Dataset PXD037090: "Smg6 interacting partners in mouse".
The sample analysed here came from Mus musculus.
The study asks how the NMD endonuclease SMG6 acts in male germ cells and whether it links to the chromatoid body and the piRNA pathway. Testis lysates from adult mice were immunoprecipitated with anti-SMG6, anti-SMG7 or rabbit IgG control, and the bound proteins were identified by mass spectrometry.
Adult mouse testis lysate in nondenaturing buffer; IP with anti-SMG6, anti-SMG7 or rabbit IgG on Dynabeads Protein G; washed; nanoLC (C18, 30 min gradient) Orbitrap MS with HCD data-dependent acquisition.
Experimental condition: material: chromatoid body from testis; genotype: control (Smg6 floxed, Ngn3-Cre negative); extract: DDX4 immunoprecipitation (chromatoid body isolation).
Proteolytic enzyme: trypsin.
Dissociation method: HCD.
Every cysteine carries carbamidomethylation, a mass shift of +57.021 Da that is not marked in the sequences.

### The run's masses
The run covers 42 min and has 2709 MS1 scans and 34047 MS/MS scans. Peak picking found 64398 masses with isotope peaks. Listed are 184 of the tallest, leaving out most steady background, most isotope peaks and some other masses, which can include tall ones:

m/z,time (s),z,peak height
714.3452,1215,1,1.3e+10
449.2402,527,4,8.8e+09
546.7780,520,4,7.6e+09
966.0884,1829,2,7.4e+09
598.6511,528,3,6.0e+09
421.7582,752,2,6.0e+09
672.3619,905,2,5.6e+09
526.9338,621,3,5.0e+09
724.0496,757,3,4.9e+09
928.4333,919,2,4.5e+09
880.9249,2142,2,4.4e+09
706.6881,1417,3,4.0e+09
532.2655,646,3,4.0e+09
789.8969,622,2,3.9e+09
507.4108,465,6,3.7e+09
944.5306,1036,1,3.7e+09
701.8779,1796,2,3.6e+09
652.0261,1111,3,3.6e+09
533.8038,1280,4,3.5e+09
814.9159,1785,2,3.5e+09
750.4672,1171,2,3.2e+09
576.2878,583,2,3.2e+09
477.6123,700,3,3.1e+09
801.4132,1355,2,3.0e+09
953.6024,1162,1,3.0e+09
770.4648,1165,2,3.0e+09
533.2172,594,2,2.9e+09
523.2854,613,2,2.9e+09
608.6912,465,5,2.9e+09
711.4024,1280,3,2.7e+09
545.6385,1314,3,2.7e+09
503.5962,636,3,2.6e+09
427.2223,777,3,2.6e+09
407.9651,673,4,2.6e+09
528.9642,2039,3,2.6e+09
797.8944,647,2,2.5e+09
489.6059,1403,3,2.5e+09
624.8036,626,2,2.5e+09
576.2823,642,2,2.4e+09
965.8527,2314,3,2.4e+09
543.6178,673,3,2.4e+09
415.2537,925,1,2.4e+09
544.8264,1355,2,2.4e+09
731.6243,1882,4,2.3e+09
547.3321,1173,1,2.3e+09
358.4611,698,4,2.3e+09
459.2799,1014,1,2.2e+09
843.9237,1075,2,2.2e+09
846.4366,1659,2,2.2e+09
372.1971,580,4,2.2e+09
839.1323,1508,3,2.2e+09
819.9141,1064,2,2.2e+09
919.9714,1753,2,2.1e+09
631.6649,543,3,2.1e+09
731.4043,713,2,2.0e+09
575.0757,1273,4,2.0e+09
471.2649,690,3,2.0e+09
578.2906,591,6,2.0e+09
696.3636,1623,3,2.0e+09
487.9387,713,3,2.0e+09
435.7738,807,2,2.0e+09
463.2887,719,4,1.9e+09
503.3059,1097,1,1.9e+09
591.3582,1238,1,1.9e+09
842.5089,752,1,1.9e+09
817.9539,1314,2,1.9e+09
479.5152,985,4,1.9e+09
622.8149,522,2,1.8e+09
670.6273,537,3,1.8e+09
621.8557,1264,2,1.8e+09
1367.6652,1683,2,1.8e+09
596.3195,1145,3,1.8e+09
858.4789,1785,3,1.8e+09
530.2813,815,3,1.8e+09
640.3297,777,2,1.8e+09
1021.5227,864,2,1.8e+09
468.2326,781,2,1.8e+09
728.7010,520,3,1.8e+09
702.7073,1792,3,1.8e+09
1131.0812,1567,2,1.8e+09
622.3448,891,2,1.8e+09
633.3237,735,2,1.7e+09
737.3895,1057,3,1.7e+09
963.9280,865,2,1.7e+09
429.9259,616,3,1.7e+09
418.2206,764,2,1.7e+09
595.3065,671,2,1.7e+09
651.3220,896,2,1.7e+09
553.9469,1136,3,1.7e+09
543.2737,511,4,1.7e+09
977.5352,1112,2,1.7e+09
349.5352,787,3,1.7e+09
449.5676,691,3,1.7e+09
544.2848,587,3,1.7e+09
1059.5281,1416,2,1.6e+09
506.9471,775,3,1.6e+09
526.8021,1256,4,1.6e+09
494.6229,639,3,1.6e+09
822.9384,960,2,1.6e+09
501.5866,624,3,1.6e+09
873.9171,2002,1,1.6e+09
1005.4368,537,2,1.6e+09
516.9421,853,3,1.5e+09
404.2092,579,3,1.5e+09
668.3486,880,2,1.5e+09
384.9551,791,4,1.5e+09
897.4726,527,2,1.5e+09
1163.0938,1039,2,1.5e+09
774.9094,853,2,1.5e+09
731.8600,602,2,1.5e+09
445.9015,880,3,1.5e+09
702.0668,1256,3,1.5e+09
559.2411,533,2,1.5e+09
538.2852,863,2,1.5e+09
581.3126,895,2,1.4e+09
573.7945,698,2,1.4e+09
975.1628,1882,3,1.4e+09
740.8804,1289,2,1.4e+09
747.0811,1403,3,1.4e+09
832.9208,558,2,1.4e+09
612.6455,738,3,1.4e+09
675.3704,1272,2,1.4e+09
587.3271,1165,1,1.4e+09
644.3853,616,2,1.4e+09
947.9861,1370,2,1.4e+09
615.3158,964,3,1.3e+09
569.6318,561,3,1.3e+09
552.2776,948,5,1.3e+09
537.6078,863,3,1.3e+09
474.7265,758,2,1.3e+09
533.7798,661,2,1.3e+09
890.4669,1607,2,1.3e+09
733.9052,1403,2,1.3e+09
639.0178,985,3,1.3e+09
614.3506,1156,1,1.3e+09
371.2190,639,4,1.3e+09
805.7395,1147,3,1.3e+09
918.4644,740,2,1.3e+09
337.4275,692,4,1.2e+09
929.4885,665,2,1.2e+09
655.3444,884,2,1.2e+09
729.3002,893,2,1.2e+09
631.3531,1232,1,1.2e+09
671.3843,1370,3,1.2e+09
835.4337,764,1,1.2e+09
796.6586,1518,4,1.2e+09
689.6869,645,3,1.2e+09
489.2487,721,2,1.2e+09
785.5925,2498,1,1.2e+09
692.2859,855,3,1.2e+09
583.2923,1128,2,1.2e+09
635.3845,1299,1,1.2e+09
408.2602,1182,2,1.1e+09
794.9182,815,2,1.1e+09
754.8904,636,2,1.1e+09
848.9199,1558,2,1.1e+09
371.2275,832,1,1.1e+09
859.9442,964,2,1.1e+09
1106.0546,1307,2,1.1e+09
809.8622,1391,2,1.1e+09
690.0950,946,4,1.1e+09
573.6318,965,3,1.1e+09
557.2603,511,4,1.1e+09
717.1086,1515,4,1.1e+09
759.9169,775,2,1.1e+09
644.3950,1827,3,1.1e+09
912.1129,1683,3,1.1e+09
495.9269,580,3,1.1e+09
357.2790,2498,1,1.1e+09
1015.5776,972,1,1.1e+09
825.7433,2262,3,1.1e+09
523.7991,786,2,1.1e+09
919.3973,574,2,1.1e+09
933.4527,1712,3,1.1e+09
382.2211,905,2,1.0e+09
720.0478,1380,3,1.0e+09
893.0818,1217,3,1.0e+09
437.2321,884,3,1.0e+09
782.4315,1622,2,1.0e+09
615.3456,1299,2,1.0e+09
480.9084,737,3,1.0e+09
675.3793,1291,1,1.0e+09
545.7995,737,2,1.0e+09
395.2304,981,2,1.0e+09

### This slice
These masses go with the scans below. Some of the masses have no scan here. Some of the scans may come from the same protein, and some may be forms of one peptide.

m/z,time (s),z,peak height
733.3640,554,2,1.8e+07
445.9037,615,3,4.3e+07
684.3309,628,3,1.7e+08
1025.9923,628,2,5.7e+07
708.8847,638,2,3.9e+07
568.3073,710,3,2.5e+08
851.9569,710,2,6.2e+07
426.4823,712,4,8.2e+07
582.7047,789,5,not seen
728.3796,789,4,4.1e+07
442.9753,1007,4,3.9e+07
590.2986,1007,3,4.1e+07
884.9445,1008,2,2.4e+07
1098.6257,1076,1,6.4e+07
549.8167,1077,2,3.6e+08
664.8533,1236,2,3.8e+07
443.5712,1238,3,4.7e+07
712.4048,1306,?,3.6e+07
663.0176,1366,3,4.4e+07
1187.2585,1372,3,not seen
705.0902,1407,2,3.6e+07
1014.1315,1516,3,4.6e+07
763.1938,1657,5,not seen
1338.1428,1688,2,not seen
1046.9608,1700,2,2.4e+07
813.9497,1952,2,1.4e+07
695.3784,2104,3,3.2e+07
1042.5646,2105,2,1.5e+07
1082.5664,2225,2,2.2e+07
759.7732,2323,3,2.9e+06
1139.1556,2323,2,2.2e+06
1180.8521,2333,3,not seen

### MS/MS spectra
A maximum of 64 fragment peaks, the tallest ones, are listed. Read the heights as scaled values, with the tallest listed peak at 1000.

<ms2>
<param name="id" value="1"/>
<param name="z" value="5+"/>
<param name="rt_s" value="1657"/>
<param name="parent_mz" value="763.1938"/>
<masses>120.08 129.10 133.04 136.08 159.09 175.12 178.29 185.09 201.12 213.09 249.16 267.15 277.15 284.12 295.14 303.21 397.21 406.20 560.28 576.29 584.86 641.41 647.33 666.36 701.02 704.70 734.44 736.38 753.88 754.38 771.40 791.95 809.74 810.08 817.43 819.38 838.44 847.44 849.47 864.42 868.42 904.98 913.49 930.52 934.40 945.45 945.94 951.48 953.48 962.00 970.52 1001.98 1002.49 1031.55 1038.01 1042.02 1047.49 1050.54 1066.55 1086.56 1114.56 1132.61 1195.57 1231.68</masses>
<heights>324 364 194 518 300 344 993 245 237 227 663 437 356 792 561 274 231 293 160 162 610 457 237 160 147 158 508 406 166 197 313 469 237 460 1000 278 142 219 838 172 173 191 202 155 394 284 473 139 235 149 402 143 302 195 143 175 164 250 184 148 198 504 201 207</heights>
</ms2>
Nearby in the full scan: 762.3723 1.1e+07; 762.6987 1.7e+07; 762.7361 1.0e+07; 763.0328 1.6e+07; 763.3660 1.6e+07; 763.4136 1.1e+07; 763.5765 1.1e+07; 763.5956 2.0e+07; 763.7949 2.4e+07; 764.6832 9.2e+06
Peptide candidates:
  LYELDGLREGPIDLGACNQDDWITAVRPVIEKR (90%)
Marked peaks: 133.04 immonium C(cam), 136.08 immonium Y, 159.09 immonium W, 175.12 y1, 249.16 a2, 277.15 b2, 284.12 internal EGP, 303.21 y2, 397.21 internal EGPI, 406.20 b3, 584.86 y10++, 641.41 y11++, 734.44 y12++, 736.38 b13++, 791.95 y13++, 849.47 y14++, 904.98 y15-NH3++, 913.49 y15++, 951.48 y25+++, 962.00 y16-NH3++, 970.52 y16++, 1042.02 y17-NH3++, 1050.54 y17++, 1114.56 y19++

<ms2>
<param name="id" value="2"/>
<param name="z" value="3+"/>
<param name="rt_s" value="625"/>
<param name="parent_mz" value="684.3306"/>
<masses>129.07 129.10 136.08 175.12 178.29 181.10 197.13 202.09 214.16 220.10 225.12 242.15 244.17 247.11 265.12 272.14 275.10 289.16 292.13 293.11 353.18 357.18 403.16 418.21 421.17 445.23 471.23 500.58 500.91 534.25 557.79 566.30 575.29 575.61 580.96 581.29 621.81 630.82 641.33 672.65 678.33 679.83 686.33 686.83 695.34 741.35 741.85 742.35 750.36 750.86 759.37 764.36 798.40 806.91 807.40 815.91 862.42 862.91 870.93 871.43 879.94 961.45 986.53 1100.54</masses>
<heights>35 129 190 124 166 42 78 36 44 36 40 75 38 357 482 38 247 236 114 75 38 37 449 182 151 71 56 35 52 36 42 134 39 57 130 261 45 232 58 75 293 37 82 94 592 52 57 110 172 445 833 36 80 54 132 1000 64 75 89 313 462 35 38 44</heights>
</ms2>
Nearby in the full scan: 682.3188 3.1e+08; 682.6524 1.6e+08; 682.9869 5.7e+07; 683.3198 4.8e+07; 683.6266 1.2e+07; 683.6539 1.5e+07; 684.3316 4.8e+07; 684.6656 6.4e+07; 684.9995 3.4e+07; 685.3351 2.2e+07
Peptide candidates:
  EYQLQEENKSLRDENR (99%)
Marked peaks: 136.08 immonium Y, 175.12 y1, 214.16 internal QL-CO, 242.15 internal QL, 265.12 a2, 272.14 y2-NH3, 275.10 b2-H2O, 289.16 y2, 292.13 internal YQ, 293.11 b2, 403.16 b3-H2O, 418.21 y3, 421.17 b3, 445.23 y7++, 534.25 b4, 557.79 y9-NH3++, 566.30 y9++, 621.81 y10-H2O++, 630.82 y10++, 678.33 p-H2O+++, 686.33 y11-H2O++, 686.83 y11-NH3++, 695.34 y11++, 750.36 y12-H2O++, 750.86 y12-NH3++, 759.37 y12++, 806.91 y13-H2O++, 807.40 y13-NH3++, 815.91 y13++, 870.93 y14-H2O++, 871.43 y7-H2O, 879.94 y14++

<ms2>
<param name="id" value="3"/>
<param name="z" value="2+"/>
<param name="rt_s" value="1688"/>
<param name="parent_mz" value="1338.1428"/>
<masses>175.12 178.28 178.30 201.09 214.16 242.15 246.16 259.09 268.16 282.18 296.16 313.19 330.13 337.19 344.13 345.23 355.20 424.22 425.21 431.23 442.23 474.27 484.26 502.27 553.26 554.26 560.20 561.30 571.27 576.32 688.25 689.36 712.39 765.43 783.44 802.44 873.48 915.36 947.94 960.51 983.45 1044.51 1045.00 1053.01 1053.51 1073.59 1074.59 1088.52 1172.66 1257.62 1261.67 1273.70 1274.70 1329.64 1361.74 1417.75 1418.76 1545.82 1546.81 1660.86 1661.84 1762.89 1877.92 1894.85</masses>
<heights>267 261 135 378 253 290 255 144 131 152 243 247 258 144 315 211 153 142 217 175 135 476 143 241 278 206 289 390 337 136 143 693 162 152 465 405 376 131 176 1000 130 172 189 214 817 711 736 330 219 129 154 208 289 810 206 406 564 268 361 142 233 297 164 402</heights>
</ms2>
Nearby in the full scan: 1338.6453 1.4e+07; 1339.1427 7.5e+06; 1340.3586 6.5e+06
Peptide candidates:
  QLAEEPMDTDQGSTVLSAIQSEVAR (99%)
Marked peaks: 175.12 y1, 201.09 internal AE, 214.16 a2, 242.15 b2, 246.16 y2, 259.09 internal EE, 296.16 b3-NH3, 313.19 b3, 330.13 internal AEE, 344.13 internal PMD, 345.23 y3, 424.22 b4-H2O, 425.21 b4-NH3, 442.23 b4, 474.27 y4, 553.26 b5-H2O, 560.20 internal PMDTD, 561.30 y5, 571.27 b5, 689.36 y6, 802.44 y7, 873.48 y8, 960.51 y9, 1044.51 y20-NH3++, 1053.01 y20++, 1073.59 y10, 1074.59 y10 isotope, 1172.66 y11, 1273.70 y12, 1274.70 y12 isotope, 1329.64 p-NH3++, 1417.75 y14, 1418.76 y14 isotope, 1545.82 y15, 1546.81 y15 isotope, 1660.86 y16

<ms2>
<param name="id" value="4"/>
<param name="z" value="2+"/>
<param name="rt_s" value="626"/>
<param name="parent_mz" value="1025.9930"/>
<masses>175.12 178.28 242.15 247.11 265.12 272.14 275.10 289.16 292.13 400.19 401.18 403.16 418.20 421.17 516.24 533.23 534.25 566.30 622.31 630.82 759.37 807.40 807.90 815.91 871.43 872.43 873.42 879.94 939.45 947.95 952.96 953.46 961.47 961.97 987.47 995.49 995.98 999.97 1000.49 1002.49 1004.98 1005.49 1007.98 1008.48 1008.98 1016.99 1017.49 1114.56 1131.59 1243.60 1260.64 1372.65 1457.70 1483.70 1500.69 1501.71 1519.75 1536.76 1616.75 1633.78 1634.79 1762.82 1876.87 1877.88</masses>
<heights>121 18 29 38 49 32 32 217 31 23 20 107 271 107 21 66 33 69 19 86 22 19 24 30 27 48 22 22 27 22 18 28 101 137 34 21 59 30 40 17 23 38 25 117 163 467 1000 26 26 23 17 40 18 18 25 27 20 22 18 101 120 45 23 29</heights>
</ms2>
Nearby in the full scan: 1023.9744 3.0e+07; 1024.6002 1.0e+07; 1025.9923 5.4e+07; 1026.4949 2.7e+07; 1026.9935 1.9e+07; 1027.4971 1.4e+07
Same neutral mass as scan 2, in a different charge state and at about the same time. The peaks in common include scan 2's y1, y2, y3, y9++, y10++, y12++, y13++ and y14++.
Peptide candidates:
  EYQLQEENKSLRDENR (99%)
Marked peaks: 175.12 y1, 242.15 internal QL, 265.12 a2, 272.14 y2-NH3, 275.10 b2-H2O, 289.16 y2, 292.13 internal YQ, 400.19 y3-H2O, 401.18 y3-NH3, 403.16 b3-H2O, 418.20 y3, 421.17 b3, 533.23 y4, 566.30 y9++, 622.31 y10-NH3++, 630.82 y10++, 759.37 y12++, 807.40 y13-NH3++, 807.90 y13-NH3++ isotope, 815.91 y13++, 871.43 y7-H2O, 872.43 y7-NH3, 879.94 y14++, 952.96 y15-NH3++, 953.46 y15-NH3++ isotope, 961.47 y15++, 961.97 y15++ isotope, 1016.99 p-H2O++, 1017.49 p-NH3++, 1114.56 y9-NH3, 1131.59 y9, 1243.60 y10-NH3, 1260.64 y10, 1372.65 y11-NH3, 1500.69 y12-NH3, 1616.75 b13-NH3, 1633.78 b13, 1634.79 b13 isotope, 1762.82 b14, 1876.87 b15, 1877.88 b15 isotope

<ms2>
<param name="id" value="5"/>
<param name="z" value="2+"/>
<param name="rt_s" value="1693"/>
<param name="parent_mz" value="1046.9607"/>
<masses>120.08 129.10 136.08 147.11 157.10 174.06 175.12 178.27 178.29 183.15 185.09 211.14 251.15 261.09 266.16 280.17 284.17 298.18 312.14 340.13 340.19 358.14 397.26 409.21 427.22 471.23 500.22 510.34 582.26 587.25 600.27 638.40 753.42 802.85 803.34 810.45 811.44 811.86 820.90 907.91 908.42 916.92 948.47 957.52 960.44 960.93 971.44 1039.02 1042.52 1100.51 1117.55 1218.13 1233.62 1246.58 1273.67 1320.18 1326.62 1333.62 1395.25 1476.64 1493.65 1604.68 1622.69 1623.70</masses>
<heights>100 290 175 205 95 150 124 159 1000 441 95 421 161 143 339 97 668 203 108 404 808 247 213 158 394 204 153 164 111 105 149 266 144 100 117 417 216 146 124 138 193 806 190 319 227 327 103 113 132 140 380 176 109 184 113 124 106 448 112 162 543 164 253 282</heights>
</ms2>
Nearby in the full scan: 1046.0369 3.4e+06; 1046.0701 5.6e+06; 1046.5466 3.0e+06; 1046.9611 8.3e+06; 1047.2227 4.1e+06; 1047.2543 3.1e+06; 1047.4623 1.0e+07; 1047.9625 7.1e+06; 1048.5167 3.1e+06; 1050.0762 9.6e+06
Peptide candidates:
  [+42.0106]-MSPLECSECFGDQLLHK (99%)
Marked peaks: 120.08 immonium F, 129.10 y1-H2O, 147.11 y1, 157.10 internal SP-CO, 174.06 b1, 183.15 internal PL-CO, 185.09 internal SP, 211.14 internal PL, 251.15 internal LH, 261.09 b2, 266.16 y2-H2O, 280.17 internal SPL-H2O, 284.17 y2, 298.18 internal SPL, 340.13 b3-H2O, 340.19 internal PLE, 358.14 b3, 397.26 y3, 427.22 internal SPLE, 471.23 b4, 500.22 internal PLEC, 510.34 y4, 582.26 b5-H2O, 587.25 internal PLECS, 600.27 b5, 638.40 y5, 753.42 y6, 802.85 y13-H2O++, 803.34 y13-NH3++, 810.45 y7, 811.86 y13++, 907.91 y15-H2O++, 916.92 y15++, 957.52 y8, 960.44 y16++, 960.93 y16++ isotope, 1100.51 y9-NH3, 1117.55 y9, 1246.58 y10, 1333.62 y11, 1476.64 y12-NH3, 1493.65 y12, 1604.68 y13-H2O, 1622.69 y13, 1623.70 y13 isotope

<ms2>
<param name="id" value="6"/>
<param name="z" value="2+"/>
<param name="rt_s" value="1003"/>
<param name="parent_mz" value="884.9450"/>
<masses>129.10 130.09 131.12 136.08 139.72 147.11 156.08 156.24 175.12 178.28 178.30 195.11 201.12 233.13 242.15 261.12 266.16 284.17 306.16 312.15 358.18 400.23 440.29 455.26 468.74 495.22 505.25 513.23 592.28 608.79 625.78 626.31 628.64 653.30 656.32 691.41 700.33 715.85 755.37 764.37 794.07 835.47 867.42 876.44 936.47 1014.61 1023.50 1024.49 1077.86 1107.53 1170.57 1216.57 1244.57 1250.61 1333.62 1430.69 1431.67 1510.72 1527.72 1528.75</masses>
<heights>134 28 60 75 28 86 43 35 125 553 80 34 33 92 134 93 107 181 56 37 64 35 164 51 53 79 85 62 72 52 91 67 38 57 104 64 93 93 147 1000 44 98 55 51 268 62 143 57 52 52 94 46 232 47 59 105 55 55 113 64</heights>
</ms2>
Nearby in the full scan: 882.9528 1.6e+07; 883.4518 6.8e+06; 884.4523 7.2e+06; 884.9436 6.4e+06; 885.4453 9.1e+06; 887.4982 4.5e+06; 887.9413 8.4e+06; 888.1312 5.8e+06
Peptide candidates:
  LQPPYFSPPSSFHHK (99%)
Marked peaks: 129.10 y1-H2O, 130.09 y1-NH3, 136.08 immonium Y, 147.11 y1, 195.11 internal PP, 233.13 internal PY-CO, 242.15 b2, 261.12 internal PY, 266.16 y2-H2O, 284.17 y2, 358.18 internal PPY, 468.74 y8++, 495.22 internal PYFS, 505.25 internal PPYF, 592.28 internal PPYFS, 653.30 internal PPSSFH, 715.85 y12++, 755.37 y13-H2O++, 764.37 y13++, 936.47 y8, 1023.50 y9, 1170.57 y10, 1333.62 y11, 1430.69 y12

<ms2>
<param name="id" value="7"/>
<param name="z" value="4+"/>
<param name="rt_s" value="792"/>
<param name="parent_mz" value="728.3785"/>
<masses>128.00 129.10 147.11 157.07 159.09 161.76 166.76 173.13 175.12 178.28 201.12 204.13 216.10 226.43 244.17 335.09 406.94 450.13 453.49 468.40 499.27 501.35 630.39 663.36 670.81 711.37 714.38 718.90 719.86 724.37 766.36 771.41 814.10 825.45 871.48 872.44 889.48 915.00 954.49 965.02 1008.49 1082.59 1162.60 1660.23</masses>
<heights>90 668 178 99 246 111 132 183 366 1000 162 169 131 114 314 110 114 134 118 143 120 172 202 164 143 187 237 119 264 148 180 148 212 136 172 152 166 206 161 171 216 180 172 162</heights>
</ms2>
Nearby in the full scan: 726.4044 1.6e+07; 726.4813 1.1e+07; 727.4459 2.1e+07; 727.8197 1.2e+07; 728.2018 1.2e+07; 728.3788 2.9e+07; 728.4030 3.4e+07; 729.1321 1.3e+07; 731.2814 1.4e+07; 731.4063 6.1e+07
Peptide candidates:
  VTLGHEESQTSSLLHKDTTSQEVVKR via the M+1 peak (85%)
Marked peaks: 173.13 a2, 175.12 y1, 201.12 b2, 501.35 y4, 630.39 y5, 714.38 y12++, 766.36 b7, 965.02 y17++, 1162.60 y10

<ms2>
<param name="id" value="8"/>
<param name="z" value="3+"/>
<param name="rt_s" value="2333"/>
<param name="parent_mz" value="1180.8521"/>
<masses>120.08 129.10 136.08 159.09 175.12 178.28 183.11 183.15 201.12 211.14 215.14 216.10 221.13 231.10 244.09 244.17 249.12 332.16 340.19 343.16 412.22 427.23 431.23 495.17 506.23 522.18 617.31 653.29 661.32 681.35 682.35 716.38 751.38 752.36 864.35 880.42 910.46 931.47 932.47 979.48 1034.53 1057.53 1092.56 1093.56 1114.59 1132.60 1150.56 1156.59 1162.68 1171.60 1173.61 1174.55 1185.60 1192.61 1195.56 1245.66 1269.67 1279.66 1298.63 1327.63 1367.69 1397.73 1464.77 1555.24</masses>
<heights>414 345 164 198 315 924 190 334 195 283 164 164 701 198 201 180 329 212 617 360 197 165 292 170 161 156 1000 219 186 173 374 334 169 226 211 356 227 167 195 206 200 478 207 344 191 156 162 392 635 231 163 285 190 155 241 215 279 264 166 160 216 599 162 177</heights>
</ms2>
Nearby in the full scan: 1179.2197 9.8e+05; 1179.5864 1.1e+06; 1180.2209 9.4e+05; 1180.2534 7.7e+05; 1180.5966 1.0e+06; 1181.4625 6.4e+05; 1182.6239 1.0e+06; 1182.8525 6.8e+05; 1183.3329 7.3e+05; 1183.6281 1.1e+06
Peptide candidates: not identified

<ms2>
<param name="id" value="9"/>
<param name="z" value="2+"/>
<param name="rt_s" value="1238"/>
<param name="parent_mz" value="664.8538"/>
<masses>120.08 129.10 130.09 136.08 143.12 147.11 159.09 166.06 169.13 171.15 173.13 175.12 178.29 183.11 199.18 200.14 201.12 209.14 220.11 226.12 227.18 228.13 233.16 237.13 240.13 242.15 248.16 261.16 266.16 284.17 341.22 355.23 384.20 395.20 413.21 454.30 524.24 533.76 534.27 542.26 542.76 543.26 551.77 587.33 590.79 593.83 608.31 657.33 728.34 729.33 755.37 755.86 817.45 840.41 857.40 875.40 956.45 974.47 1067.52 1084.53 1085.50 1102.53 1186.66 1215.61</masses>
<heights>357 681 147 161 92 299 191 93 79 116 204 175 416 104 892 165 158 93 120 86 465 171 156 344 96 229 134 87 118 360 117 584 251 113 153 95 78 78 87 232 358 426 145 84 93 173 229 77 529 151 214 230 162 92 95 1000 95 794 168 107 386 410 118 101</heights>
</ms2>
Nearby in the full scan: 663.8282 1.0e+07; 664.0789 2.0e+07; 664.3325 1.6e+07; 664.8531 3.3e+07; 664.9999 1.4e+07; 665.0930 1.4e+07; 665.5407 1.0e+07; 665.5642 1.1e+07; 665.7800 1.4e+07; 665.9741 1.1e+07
Peptide candidates:
  ILQVFWEEHK (99%)
Marked peaks: 120.08 immonium F, 129.10 y1-H2O, 130.09 y1-NH3, 147.11 y1, 159.09 immonium W, 199.18 a2, 200.14 internal QV-CO, 227.18 b2, 228.13 internal QV, 242.15 internal LQ, 266.16 y2-H2O, 284.17 y2, 341.22 internal LQV, 355.23 b3, 395.20 y3-H2O, 413.21 y3, 454.30 b4, 524.24 y4-H2O, 542.26 y4, 542.76 y8-H2O++, 543.26 y8-NH3++, 551.77 y8++, 608.31 y9++, 728.34 y5, 857.40 y6-H2O, 875.40 y6, 956.45 y7-H2O, 974.47 y7, 1084.53 y8-H2O, 1085.50 y8-NH3, 1102.53 y8, 1215.61 y9

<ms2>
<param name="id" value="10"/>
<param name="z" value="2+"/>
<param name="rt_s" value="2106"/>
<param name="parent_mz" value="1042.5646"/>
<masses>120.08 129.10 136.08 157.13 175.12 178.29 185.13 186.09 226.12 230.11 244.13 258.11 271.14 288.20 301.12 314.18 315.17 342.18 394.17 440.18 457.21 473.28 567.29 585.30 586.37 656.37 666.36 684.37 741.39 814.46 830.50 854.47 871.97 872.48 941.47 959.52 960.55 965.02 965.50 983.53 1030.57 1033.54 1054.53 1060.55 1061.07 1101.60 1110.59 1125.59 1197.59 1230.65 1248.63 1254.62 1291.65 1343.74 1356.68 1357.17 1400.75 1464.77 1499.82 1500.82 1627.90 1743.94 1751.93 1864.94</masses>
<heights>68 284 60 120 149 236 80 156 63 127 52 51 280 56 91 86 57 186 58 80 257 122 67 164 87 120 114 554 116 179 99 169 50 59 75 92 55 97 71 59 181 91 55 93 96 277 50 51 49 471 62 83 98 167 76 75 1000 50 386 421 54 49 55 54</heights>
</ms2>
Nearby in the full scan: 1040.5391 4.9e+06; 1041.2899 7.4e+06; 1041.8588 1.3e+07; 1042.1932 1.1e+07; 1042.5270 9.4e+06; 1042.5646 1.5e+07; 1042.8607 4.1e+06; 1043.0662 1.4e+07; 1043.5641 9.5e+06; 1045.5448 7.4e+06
Peptide candidates:
  GVNADKVGIEAAEMLLANLR (99%)
Marked peaks: 129.10 a2, 157.13 internal LA-CO, 175.12 y1, 185.13 internal LA, 186.09 internal NA, 244.13 internal DK, 271.14 b3, 288.20 y2, 301.12 internal NAD, 314.18 a4, 315.17 internal ADK, 342.18 b4, 440.18 b5-NH3, 457.21 b5, 473.28 y4, 567.29 b6-H2O, 585.30 b6, 586.37 y5, 656.37 a7, 666.36 b7-H2O, 684.37 b7, 741.39 b8, 814.46 y15++, 830.50 y7, 854.47 b9, 871.97 y16++, 872.48 y16++ isotope, 959.52 y8, 965.50 b10-H2O, 983.53 b10, 1030.57 y9, 1033.54 p-H2O++, 1054.53 b11, 1101.60 y10, 1125.59 b12, 1230.65 y11, 1254.62 b13, 1343.74 y12, 1400.75 y13, 1499.82 y14, 1500.82 y14 isotope, 1627.90 y15

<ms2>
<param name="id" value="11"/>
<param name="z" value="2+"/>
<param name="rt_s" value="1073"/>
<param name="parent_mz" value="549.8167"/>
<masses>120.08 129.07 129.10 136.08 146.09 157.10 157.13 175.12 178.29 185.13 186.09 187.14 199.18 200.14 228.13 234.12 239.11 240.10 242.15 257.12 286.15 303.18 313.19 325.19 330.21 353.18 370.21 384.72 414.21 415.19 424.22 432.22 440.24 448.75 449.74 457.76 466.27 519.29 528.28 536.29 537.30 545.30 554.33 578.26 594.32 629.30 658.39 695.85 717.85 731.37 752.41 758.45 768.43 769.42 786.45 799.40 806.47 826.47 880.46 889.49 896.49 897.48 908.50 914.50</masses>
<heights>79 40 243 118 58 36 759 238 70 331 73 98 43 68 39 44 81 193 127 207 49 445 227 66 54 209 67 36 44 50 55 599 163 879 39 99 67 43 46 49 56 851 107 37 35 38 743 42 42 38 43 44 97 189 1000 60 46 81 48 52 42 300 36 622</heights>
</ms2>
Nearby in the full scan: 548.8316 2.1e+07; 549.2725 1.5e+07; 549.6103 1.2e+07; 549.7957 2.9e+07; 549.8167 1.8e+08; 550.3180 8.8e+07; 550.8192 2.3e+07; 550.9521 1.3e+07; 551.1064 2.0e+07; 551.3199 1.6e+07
Peptide candidates:
  ALQQLLEQR (99%)
Marked peaks: 157.13 a2, 175.12 y1, 185.13 b2, 242.15 internal LQ, 257.12 internal QQ, 286.15 y2-NH3, 303.18 y2, 313.19 b3, 370.21 internal LQQ, 384.72 y6-H2O++, 414.21 y3-H2O, 415.19 y3-NH3, 424.22 b4-NH3, 432.22 y3, 448.75 y7-H2O++, 457.76 y7++, 528.28 y4-NH3, 537.30 b5-NH3, 545.30 y4, 554.33 b5, 658.39 y5, 768.43 y6-H2O, 769.42 y6-NH3, 786.45 y6, 896.49 y7-H2O, 897.48 y7-NH3, 914.50 y7

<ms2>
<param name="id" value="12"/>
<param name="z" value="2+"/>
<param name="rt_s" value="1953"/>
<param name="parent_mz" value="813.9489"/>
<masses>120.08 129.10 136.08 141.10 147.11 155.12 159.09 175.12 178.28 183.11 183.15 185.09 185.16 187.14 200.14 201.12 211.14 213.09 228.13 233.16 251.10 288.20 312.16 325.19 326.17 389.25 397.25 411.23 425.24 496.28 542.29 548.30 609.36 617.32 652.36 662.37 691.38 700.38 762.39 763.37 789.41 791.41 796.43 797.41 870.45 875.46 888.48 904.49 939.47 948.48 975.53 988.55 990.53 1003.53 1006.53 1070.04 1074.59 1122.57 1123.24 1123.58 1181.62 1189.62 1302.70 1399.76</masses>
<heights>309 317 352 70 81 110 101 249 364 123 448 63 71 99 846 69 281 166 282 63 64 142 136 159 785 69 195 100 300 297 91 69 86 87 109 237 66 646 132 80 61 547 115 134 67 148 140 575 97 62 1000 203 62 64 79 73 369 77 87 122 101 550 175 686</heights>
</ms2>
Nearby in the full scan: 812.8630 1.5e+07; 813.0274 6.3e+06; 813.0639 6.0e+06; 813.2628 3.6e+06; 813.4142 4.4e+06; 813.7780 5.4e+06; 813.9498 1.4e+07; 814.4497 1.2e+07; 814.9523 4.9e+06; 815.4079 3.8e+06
Peptide candidates:
  NLPLDVAIECLTLR (99%)
Marked peaks: 175.12 y1, 183.15 internal LP-CO, 200.14 a2, 211.14 internal LP, 228.13 b2, 288.20 y2, 325.19 b3, 326.17 internal PLD, 389.25 y3, 425.24 internal PLDV, 496.28 internal PLDVA, 609.36 internal PLDVAI, 652.36 b6, 662.37 y5, 691.38 y12-H2O++, 700.38 y12++, 791.41 y6, 904.49 y7, 975.53 y8, 1074.59 y9, 1189.62 y10, 1302.70 y11, 1399.76 y12

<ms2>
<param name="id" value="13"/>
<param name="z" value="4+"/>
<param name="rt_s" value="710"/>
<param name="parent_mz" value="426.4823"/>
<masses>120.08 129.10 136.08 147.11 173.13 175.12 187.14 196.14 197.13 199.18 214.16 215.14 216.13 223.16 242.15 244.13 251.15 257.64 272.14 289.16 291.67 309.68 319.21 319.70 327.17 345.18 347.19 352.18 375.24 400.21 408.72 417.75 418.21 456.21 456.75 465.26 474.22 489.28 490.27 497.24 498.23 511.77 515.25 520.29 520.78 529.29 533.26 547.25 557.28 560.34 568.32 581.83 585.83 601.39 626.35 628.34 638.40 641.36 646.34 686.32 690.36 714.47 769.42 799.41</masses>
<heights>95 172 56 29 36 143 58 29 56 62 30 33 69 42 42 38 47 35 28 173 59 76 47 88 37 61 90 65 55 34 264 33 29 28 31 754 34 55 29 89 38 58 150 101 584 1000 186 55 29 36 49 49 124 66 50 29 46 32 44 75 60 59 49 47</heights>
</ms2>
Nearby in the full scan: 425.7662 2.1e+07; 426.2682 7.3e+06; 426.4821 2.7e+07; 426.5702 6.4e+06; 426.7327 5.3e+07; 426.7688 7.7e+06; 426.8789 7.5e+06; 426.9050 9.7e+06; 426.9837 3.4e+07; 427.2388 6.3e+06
Peptide candidates:
  SKESTLQLIREENR (99%)
Marked peaks: 175.12 y1, 187.14 internal TL-CO, 197.13 internal TL-H2O, 214.16 internal LQ-CO, 215.14 internal TL, 216.13 b2, 242.15 internal LQ, 272.14 y2-NH3, 289.16 y2, 327.17 b3-H2O, 345.18 b3, 352.18 y5++, 400.21 y6-NH3++, 408.72 y6++, 418.21 y3, 456.75 y7-NH3++, 465.26 y7++, 515.25 b5-H2O, 520.29 y8-H2O++, 520.78 y8-NH3++, 529.29 y8++, 533.26 b5, 547.25 y4, 585.83 y9++, 628.34 b6-H2O, 646.34 b6, 686.32 y5-NH3, 799.41 y6-NH3

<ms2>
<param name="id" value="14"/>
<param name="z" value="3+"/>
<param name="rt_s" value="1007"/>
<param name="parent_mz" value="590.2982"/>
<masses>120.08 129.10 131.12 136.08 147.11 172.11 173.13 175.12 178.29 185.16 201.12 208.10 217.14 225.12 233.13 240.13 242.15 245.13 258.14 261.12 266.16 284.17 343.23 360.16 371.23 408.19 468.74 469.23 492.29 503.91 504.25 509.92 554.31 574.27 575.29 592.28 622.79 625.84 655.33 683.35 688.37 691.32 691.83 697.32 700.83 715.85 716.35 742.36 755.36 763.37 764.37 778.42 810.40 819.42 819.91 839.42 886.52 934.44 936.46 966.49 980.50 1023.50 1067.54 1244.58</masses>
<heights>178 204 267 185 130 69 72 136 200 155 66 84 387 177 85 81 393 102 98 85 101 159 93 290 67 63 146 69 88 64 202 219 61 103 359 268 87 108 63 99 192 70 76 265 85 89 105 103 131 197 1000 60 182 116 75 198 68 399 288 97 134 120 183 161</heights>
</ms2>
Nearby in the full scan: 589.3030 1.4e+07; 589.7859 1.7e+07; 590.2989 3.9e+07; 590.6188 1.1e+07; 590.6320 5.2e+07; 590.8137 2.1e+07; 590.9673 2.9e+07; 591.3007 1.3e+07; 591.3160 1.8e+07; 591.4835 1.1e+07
Same neutral mass as scan 6, at another charge and at about the same time. Shared peaks include scan 6's b2, y1, y2, y8, y8++, y9, y12++ and y13++.
Peptide candidates:
  LQPPYFSPPSSFHHK (99%)
Marked peaks: 120.08 immonium F, 129.10 y1-H2O, 136.08 immonium Y, 147.11 y1, 225.12 b2-NH3, 242.15 b2, 266.16 y2-H2O, 284.17 y2, 408.19 internal PYF, 468.74 y8++, 509.92 y13+++, 592.28 internal PPYFS, 655.33 y5, 715.85 y12++, 716.35 y12++ isotope, 742.36 y6, 755.36 y13-H2O++, 764.37 y13++, 839.42 y7, 936.46 y8, 1023.50 y9
Likely interfering peptide: ISGLIYEETR/2 at m/z 590.81, with 175.12 y1, 201.12 b2, 258.14 b3, 371.23 b4, 697.32 y5, 810.40 y6, 980.50 y8, 1067.54 y9

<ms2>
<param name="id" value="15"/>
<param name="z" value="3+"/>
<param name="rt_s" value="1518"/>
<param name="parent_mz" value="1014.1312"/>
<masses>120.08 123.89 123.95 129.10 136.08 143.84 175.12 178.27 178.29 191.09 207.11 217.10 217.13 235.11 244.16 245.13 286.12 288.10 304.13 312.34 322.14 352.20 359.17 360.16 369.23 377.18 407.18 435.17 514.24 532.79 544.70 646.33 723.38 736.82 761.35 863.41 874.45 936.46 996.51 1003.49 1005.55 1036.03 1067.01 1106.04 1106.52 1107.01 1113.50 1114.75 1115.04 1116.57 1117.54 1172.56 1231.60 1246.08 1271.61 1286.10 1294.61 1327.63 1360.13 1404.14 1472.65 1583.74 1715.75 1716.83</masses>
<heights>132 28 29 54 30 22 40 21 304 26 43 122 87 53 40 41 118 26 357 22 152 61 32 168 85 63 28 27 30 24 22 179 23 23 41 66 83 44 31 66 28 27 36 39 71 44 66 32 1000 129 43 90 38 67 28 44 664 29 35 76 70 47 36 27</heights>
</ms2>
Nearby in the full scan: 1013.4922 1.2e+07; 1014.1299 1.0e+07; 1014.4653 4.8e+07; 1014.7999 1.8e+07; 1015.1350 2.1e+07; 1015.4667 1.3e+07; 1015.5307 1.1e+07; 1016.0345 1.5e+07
Peptide candidates:
  FSSMPFDPMERPTSQADLELDYNPPR (99%)
Marked peaks: 120.08 immonium F, 136.08 immonium Y, 175.12 y1, 207.11 a2, 217.10 b2-H2O, 217.13 internal PF-CO, 235.11 b2, 245.13 internal PF, 304.13 b3-H2O, 322.14 b3, 352.20 y3-NH3, 360.16 internal PFD, 369.23 y3, 435.17 b4-H2O, 514.24 internal PMER, 646.33 y5, 761.35 y6, 874.45 y7, 1003.49 y8, 1106.04 y19-H2O++, 1106.52 y19-NH3++, 1115.04 y19++, 1116.57 y9, 1172.56 y20++, 1231.60 y10, 1246.08 y21++, 1286.10 y22-NH3++, 1294.61 y22++, 1360.13 y23++

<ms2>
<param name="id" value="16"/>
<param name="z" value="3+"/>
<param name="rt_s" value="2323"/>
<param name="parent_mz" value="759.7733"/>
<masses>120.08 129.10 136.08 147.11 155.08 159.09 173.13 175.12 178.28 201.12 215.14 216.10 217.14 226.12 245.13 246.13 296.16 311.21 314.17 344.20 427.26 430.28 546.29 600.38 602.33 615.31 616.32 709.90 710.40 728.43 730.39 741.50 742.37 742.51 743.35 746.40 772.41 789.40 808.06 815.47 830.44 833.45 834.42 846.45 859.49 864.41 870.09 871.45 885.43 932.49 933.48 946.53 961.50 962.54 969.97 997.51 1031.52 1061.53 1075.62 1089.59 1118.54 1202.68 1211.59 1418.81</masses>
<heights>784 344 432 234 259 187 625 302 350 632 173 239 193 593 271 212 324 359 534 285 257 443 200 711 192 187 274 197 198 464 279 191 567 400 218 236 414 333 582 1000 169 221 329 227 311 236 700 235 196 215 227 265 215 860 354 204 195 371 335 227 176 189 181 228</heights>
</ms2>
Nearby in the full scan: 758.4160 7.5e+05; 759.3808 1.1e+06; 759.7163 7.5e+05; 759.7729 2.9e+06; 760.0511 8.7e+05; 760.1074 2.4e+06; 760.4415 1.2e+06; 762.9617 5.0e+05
Peptide candidates:
  SLLDGFLLPFVLFSQGLGVVR (99%)
Marked peaks: 120.08 immonium F, 173.13 a2, 175.12 y1, 201.12 b2, 344.20 internal PFV, 430.28 y4, 600.38 y6, 615.31 b6-H2O, 709.90 y13++, 710.40 y13++ isotope, 728.43 y7, 746.40 b7, 815.47 y8, 859.49 b8, 962.54 y9, 1075.62 y10, 1202.68 b11, 1418.81 y13

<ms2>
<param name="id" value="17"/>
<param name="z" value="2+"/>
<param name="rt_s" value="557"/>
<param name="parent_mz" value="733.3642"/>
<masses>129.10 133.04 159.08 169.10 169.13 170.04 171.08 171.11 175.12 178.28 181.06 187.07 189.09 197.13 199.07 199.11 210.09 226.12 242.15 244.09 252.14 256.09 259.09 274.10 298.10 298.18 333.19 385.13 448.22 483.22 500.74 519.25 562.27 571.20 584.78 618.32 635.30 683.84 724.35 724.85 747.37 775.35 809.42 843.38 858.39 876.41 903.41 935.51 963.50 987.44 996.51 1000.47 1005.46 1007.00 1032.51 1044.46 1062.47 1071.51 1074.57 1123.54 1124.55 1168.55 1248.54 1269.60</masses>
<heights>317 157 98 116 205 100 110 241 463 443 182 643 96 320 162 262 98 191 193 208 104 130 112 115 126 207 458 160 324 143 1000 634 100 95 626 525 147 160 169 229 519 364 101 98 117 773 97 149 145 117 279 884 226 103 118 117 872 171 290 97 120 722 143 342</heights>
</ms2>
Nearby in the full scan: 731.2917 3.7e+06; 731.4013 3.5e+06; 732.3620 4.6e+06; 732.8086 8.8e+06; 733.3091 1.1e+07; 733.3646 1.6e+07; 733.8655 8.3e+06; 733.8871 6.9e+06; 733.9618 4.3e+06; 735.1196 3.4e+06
Peptide candidates:
  VPTPAPQSASMSHR (99%)
Marked peaks: 169.13 a2, 175.12 y1, 197.13 b2, 298.18 b3, 500.74 y9++, 584.78 y11++, 635.30 y12++, 683.84 y13++, 724.35 p-H2O++, 724.85 p-NH3++, 775.35 y7, 903.41 y8, 1000.47 y9, 1071.51 y10, 1168.55 y11, 1269.60 y12

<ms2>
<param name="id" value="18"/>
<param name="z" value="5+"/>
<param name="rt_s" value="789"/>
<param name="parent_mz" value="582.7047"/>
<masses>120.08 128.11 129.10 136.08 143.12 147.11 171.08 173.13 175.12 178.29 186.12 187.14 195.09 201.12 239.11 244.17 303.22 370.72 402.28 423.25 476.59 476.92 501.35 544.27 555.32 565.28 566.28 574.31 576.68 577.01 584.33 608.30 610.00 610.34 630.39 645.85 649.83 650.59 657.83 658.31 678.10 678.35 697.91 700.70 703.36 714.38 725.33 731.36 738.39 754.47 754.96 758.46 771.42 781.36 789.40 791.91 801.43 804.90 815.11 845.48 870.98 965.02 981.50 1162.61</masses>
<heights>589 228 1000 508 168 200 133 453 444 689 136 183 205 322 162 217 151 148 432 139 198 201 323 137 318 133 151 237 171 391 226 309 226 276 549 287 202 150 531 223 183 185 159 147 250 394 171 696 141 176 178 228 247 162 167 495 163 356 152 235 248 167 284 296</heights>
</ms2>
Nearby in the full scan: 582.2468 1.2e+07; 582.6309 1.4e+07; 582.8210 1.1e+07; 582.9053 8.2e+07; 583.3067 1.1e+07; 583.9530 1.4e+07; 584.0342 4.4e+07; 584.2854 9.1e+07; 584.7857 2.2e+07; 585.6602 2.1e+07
Peptide candidates:
  VTLGHEESQTSSLLHKDTTSQEVVKR (99%)
Marked peaks: 173.13 a2, 175.12 y1, 201.12 b2, 303.22 y2, 370.72 y6-H2O++, 402.28 y3, 423.25 y7++, 476.59 y12+++, 476.92 y12+++ isotope, 501.35 y4, 610.00 y16+++, 610.34 y16+++ isotope, 630.39 y5, 645.85 y11++, 714.38 y12++, 758.46 y6, 845.48 y7, 870.98 y15++, 965.02 y17++, 1162.61 y10

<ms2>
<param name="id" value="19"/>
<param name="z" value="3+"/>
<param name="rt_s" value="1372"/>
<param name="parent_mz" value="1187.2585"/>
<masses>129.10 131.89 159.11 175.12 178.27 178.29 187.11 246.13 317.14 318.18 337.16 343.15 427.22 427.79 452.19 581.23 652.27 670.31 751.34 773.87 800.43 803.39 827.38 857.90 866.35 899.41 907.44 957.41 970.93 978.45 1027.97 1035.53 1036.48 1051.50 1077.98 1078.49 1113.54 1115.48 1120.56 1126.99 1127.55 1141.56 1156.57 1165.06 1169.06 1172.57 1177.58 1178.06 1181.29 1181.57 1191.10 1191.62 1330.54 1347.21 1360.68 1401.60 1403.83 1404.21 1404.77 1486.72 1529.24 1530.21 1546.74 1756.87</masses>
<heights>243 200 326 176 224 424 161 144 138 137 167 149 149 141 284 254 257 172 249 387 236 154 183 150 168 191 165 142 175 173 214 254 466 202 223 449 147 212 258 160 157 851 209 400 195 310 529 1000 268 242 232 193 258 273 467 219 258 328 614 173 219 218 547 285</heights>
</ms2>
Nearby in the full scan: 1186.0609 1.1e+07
Peptide candidates:
  SVTSQSYSPLEVPDGKQPLPWNLHQTTSSYGR (90%)
Marked peaks: 159.11 a2, 175.12 y1, 187.11 b2, 317.14 internal TSQ, 427.22 internal SPLE, 670.31 y6, 773.87 y13++, 899.41 y8, 1035.53 y18++, 1036.48 y9, 1141.56 y20++, 1181.57 p-NH3+++, 1191.10 y21++, 1360.68 y24++, 1404.21 y25++, 1529.24 y27++, 1546.74 y13, 1756.87 y15

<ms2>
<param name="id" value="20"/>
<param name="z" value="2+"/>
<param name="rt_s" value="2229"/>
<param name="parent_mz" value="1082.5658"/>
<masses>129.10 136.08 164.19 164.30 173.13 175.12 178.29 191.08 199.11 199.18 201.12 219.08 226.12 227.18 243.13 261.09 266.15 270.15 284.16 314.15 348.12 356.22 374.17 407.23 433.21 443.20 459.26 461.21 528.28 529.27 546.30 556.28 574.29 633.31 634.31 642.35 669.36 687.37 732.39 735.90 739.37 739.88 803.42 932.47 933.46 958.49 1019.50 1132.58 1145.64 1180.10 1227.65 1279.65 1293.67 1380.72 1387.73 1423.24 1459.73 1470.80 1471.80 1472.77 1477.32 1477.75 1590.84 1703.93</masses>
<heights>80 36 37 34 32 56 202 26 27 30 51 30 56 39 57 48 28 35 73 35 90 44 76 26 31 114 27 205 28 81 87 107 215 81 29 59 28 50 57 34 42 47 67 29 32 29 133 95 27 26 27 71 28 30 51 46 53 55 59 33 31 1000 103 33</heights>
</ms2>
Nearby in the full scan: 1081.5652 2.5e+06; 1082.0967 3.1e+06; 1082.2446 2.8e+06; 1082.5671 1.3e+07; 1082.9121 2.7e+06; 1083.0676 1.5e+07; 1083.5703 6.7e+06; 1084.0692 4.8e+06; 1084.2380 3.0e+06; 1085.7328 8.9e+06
Peptide candidates:
  LSMELLPTFLSEAVGACAVR (99%)
Marked peaks: 173.13 a2, 175.12 y1, 191.08 internal SM-CO, 199.11 internal PT, 199.18 internal LL-CO, 201.12 b2, 219.08 internal SM, 227.18 internal LL, 243.13 internal EL, 261.09 internal ME, 314.15 b3-H2O, 348.12 internal SME, 356.22 internal ELL, 374.17 internal MEL, 433.21 a4, 443.20 b4-H2O, 459.26 internal LPTF, 461.21 b4, 546.30 a5, 556.28 b5-H2O, 574.29 b5, 633.31 y6, 669.36 b6-H2O, 687.37 b6, 732.39 y7, 739.37 y14++, 803.42 y8, 932.47 y9, 1019.50 y10, 1132.58 y11, 1145.64 b10, 1279.65 y12, 1459.73 y14-H2O, 1477.75 y14, 1590.84 y15, 1703.93 y16

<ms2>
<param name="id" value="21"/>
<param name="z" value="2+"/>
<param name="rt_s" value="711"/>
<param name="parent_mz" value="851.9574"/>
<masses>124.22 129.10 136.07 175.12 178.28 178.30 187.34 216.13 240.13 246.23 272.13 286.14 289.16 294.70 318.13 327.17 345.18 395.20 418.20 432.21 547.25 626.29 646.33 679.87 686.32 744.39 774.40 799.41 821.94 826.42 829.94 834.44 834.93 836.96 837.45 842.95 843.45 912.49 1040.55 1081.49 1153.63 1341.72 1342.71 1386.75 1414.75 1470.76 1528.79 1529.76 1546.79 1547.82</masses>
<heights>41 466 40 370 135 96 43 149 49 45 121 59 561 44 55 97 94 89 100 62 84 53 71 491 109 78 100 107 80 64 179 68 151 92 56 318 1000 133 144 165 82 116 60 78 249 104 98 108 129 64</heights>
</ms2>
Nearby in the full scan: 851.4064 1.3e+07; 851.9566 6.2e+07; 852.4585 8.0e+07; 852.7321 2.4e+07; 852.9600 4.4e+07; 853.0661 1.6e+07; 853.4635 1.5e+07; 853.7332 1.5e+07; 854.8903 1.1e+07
The same neutral mass as scan 13, in a different charge state and at about the same time. The peaks in common include scan 13's b2, b3, b6, y1, y2, y3 and y4.
Peptide candidates:
  SKESTLQLIREENR (99%)
Marked peaks: 175.12 y1, 216.13 b2, 272.13 y2-NH3, 289.16 y2, 318.13 internal EST, 327.17 b3-H2O, 345.18 b3, 418.20 y3, 432.21 b4, 547.25 y4, 646.33 b6, 679.87 y11++, 686.32 y5-NH3, 744.39 y12++, 774.40 b7, 799.41 y6-NH3, 842.95 p-H2O++, 843.45 p-NH3++, 912.49 y7-NH3, 1040.55 y8-NH3, 1153.63 y9-NH3, 1341.72 y11-NH3, 1386.75 a12, 1414.75 b12, 1470.76 y12-NH3, 1528.79 b13

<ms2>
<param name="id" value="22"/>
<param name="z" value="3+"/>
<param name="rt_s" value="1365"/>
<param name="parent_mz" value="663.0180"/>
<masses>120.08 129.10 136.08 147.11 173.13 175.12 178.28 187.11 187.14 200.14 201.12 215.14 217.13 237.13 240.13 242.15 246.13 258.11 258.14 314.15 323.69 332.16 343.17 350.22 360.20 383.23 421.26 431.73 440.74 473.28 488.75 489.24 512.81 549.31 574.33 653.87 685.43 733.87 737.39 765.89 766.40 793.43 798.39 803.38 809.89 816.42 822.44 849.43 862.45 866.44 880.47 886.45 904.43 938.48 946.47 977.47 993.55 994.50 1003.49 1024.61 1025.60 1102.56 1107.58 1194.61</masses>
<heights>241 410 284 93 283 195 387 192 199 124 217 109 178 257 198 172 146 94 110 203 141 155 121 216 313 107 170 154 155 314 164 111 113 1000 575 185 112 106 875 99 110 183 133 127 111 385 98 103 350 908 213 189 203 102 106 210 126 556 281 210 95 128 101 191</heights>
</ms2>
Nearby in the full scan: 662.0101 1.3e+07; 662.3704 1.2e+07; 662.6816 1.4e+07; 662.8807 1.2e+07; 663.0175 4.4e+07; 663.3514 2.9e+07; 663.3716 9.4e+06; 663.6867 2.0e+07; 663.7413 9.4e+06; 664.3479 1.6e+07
Peptide candidates:
  VHLAQPFSLQEYTINAR (99%)
Marked peaks: 120.08 immonium F, 136.08 immonium Y, 173.13 internal SL-CO, 175.12 y1, 187.14 internal TI-CO, 201.12 internal SL, 215.14 internal TI, 237.13 b2, 242.15 internal LQ, 258.11 internal QE, 314.15 internal PFS-H2O, 323.69 b6++, 332.16 internal PFS, 350.22 b3, 360.20 y3, 421.26 b4, 431.73 b8-H2O++, 440.74 b8++, 473.28 y4, 488.75 y8-H2O++, 489.24 y8-NH3++, 549.31 b5, 574.33 y5, 737.39 y6, 793.43 b7, 862.45 b8-H2O, 866.44 y7, 880.47 b8, 977.47 y8-NH3, 993.55 b9, 994.50 y8, 1107.58 y9, 1194.61 y10

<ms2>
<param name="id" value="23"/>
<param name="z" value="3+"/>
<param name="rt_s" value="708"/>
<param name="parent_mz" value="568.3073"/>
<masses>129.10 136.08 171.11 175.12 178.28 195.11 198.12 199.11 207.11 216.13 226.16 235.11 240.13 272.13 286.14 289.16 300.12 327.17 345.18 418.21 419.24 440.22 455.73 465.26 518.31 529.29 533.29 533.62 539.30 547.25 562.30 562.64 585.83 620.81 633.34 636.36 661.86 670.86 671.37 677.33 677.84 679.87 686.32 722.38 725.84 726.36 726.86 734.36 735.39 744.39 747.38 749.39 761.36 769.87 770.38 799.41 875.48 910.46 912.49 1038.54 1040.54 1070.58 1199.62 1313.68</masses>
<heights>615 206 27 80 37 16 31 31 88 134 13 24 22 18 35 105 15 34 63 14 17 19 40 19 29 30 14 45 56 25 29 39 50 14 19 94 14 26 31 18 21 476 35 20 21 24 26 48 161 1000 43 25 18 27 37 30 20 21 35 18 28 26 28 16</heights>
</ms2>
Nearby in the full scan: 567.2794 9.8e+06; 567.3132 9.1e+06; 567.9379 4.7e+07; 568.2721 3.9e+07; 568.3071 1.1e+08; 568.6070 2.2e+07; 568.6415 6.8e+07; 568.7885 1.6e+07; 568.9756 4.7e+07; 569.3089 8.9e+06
Same neutral mass as scan 13, in a different charge state and at about the same time. Shared peaks include scan 13's b3, y1, y2, y3, y4, y7++, y8++ and y9++.
Peptide candidates:
  SKESTLQLIREENR (99%)
Marked peaks: 175.12 y1, 198.12 b2-H2O, 199.11 b2-NH3, 216.13 b2, 272.13 y2-NH3, 289.16 y2, 327.17 b3-H2O, 345.18 b3, 418.21 y3, 465.26 y7++, 529.29 y8++, 539.30 y13+++, 547.25 y4, 562.30 p-H2O+++, 562.64 p-NH3+++, 585.83 y9++, 636.36 y10++, 670.86 y11-H2O++, 671.37 y11-H2O++ isotope, 679.87 y11++, 686.32 y5-NH3, 735.39 y12-H2O++, 744.39 y12++, 799.41 y6-NH3, 912.49 y7-NH3, 1040.54 y8-NH3

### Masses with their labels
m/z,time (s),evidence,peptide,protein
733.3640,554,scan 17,VPTPAPQSASMSHR,Saxo4
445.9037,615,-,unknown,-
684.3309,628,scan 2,EYQLQEENKSLRDENR,Cby2
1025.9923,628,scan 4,EYQLQEENKSLRDENR,Cby2
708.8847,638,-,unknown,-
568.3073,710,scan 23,SKESTLQLIREENR,Cby2
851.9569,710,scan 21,SKESTLQLIREENR,Cby2
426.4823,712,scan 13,SKESTLQLIREENR,Cby2
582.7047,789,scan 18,VTLGHEESQTSSLLHKDTTSQEVVKR,Cby2
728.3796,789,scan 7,VTLGHEESQTSSLLHKDTTSQEVVKR via the M+1 peak,Cby2
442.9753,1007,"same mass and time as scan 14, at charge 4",LQPPYFSPPSSFHHK,Cby2
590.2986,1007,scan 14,LQPPYFSPPSSFHHK,Cby2
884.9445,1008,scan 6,LQPPYFSPPSSFHHK,Cby2
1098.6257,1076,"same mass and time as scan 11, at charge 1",ALQQLLEQR,Cby2
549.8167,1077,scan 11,ALQQLLEQR,Cby2
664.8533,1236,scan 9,ILQVFWEEHK,Cby2
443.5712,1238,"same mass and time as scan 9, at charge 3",ILQVFWEEHK,Cby2
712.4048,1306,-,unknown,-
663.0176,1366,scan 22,VHLAQPFSLQEYTINAR,Gpat2
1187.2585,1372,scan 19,SVTSQSYSPLEVPDGKQPLPWNLHQTTSSYGR,Saxo4
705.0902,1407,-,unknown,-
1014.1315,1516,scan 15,FSSMPFDPMERPTSQADLELDYNPPR,Cby2
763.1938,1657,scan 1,LYELDGLREGPIDLGACNQDDWITAVRPVIEKR,Uchl5
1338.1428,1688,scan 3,QLAEEPMDTDQGSTVLSAIQSEVAR,a variant or close relative of Uchl5
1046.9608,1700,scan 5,[+42.0106]-MSPLECSECFGDQLLHK,Cby2
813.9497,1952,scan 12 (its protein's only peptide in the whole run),NLPLDVAIECLTLR,Tekt2 (rests on one peptide)
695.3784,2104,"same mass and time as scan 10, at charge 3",GVNADKVGIEAAEMLLANLR,RtcA
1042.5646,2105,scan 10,GVNADKVGIEAAEMLLANLR,RtcA
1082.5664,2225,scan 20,LSMELLPTFLSEAVGACAVR,Gpat2
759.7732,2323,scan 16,SLLDGFLLPFVLFSQGLGVVR,Gpat2
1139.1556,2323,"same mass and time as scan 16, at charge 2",SLLDGFLLPFVLFSQGLGVVR,Gpat2
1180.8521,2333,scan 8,unknown,-

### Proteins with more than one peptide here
- Scans 1 and 3: 2 peptides of Ubiquitin carboxyl-terminal hydrolase isozyme L5 (Uchl5, Q9WUP7) or of its close relatives.
- Scans 2, 4, 5, 6, 7, 9, 11, 13, 14, 15, 18, 21 and 23: 8 peptides of Protein chibby homolog 2 (Cby2, Q32MG2). These scans cover residues 1-17, 94-119, 141-155, 164-179, 194-229 and 239-261 of its 446 residues.
- Scans 16, 20 and 22: 3 peptides of Glycerol-3-phosphate acyltransferase 2, mitochondrial (Gpat2, Q14DK4). These scans cover residues 207-227, 376-392 and 548-567 of its 801 residues.
- Scans 17 and 19: 2 peptides of Stabilizer of axonemal microtubules 4 (Saxo4, A0A0R4J0F3). These scans cover residues 85-116 and 279-292 of its 427 residues.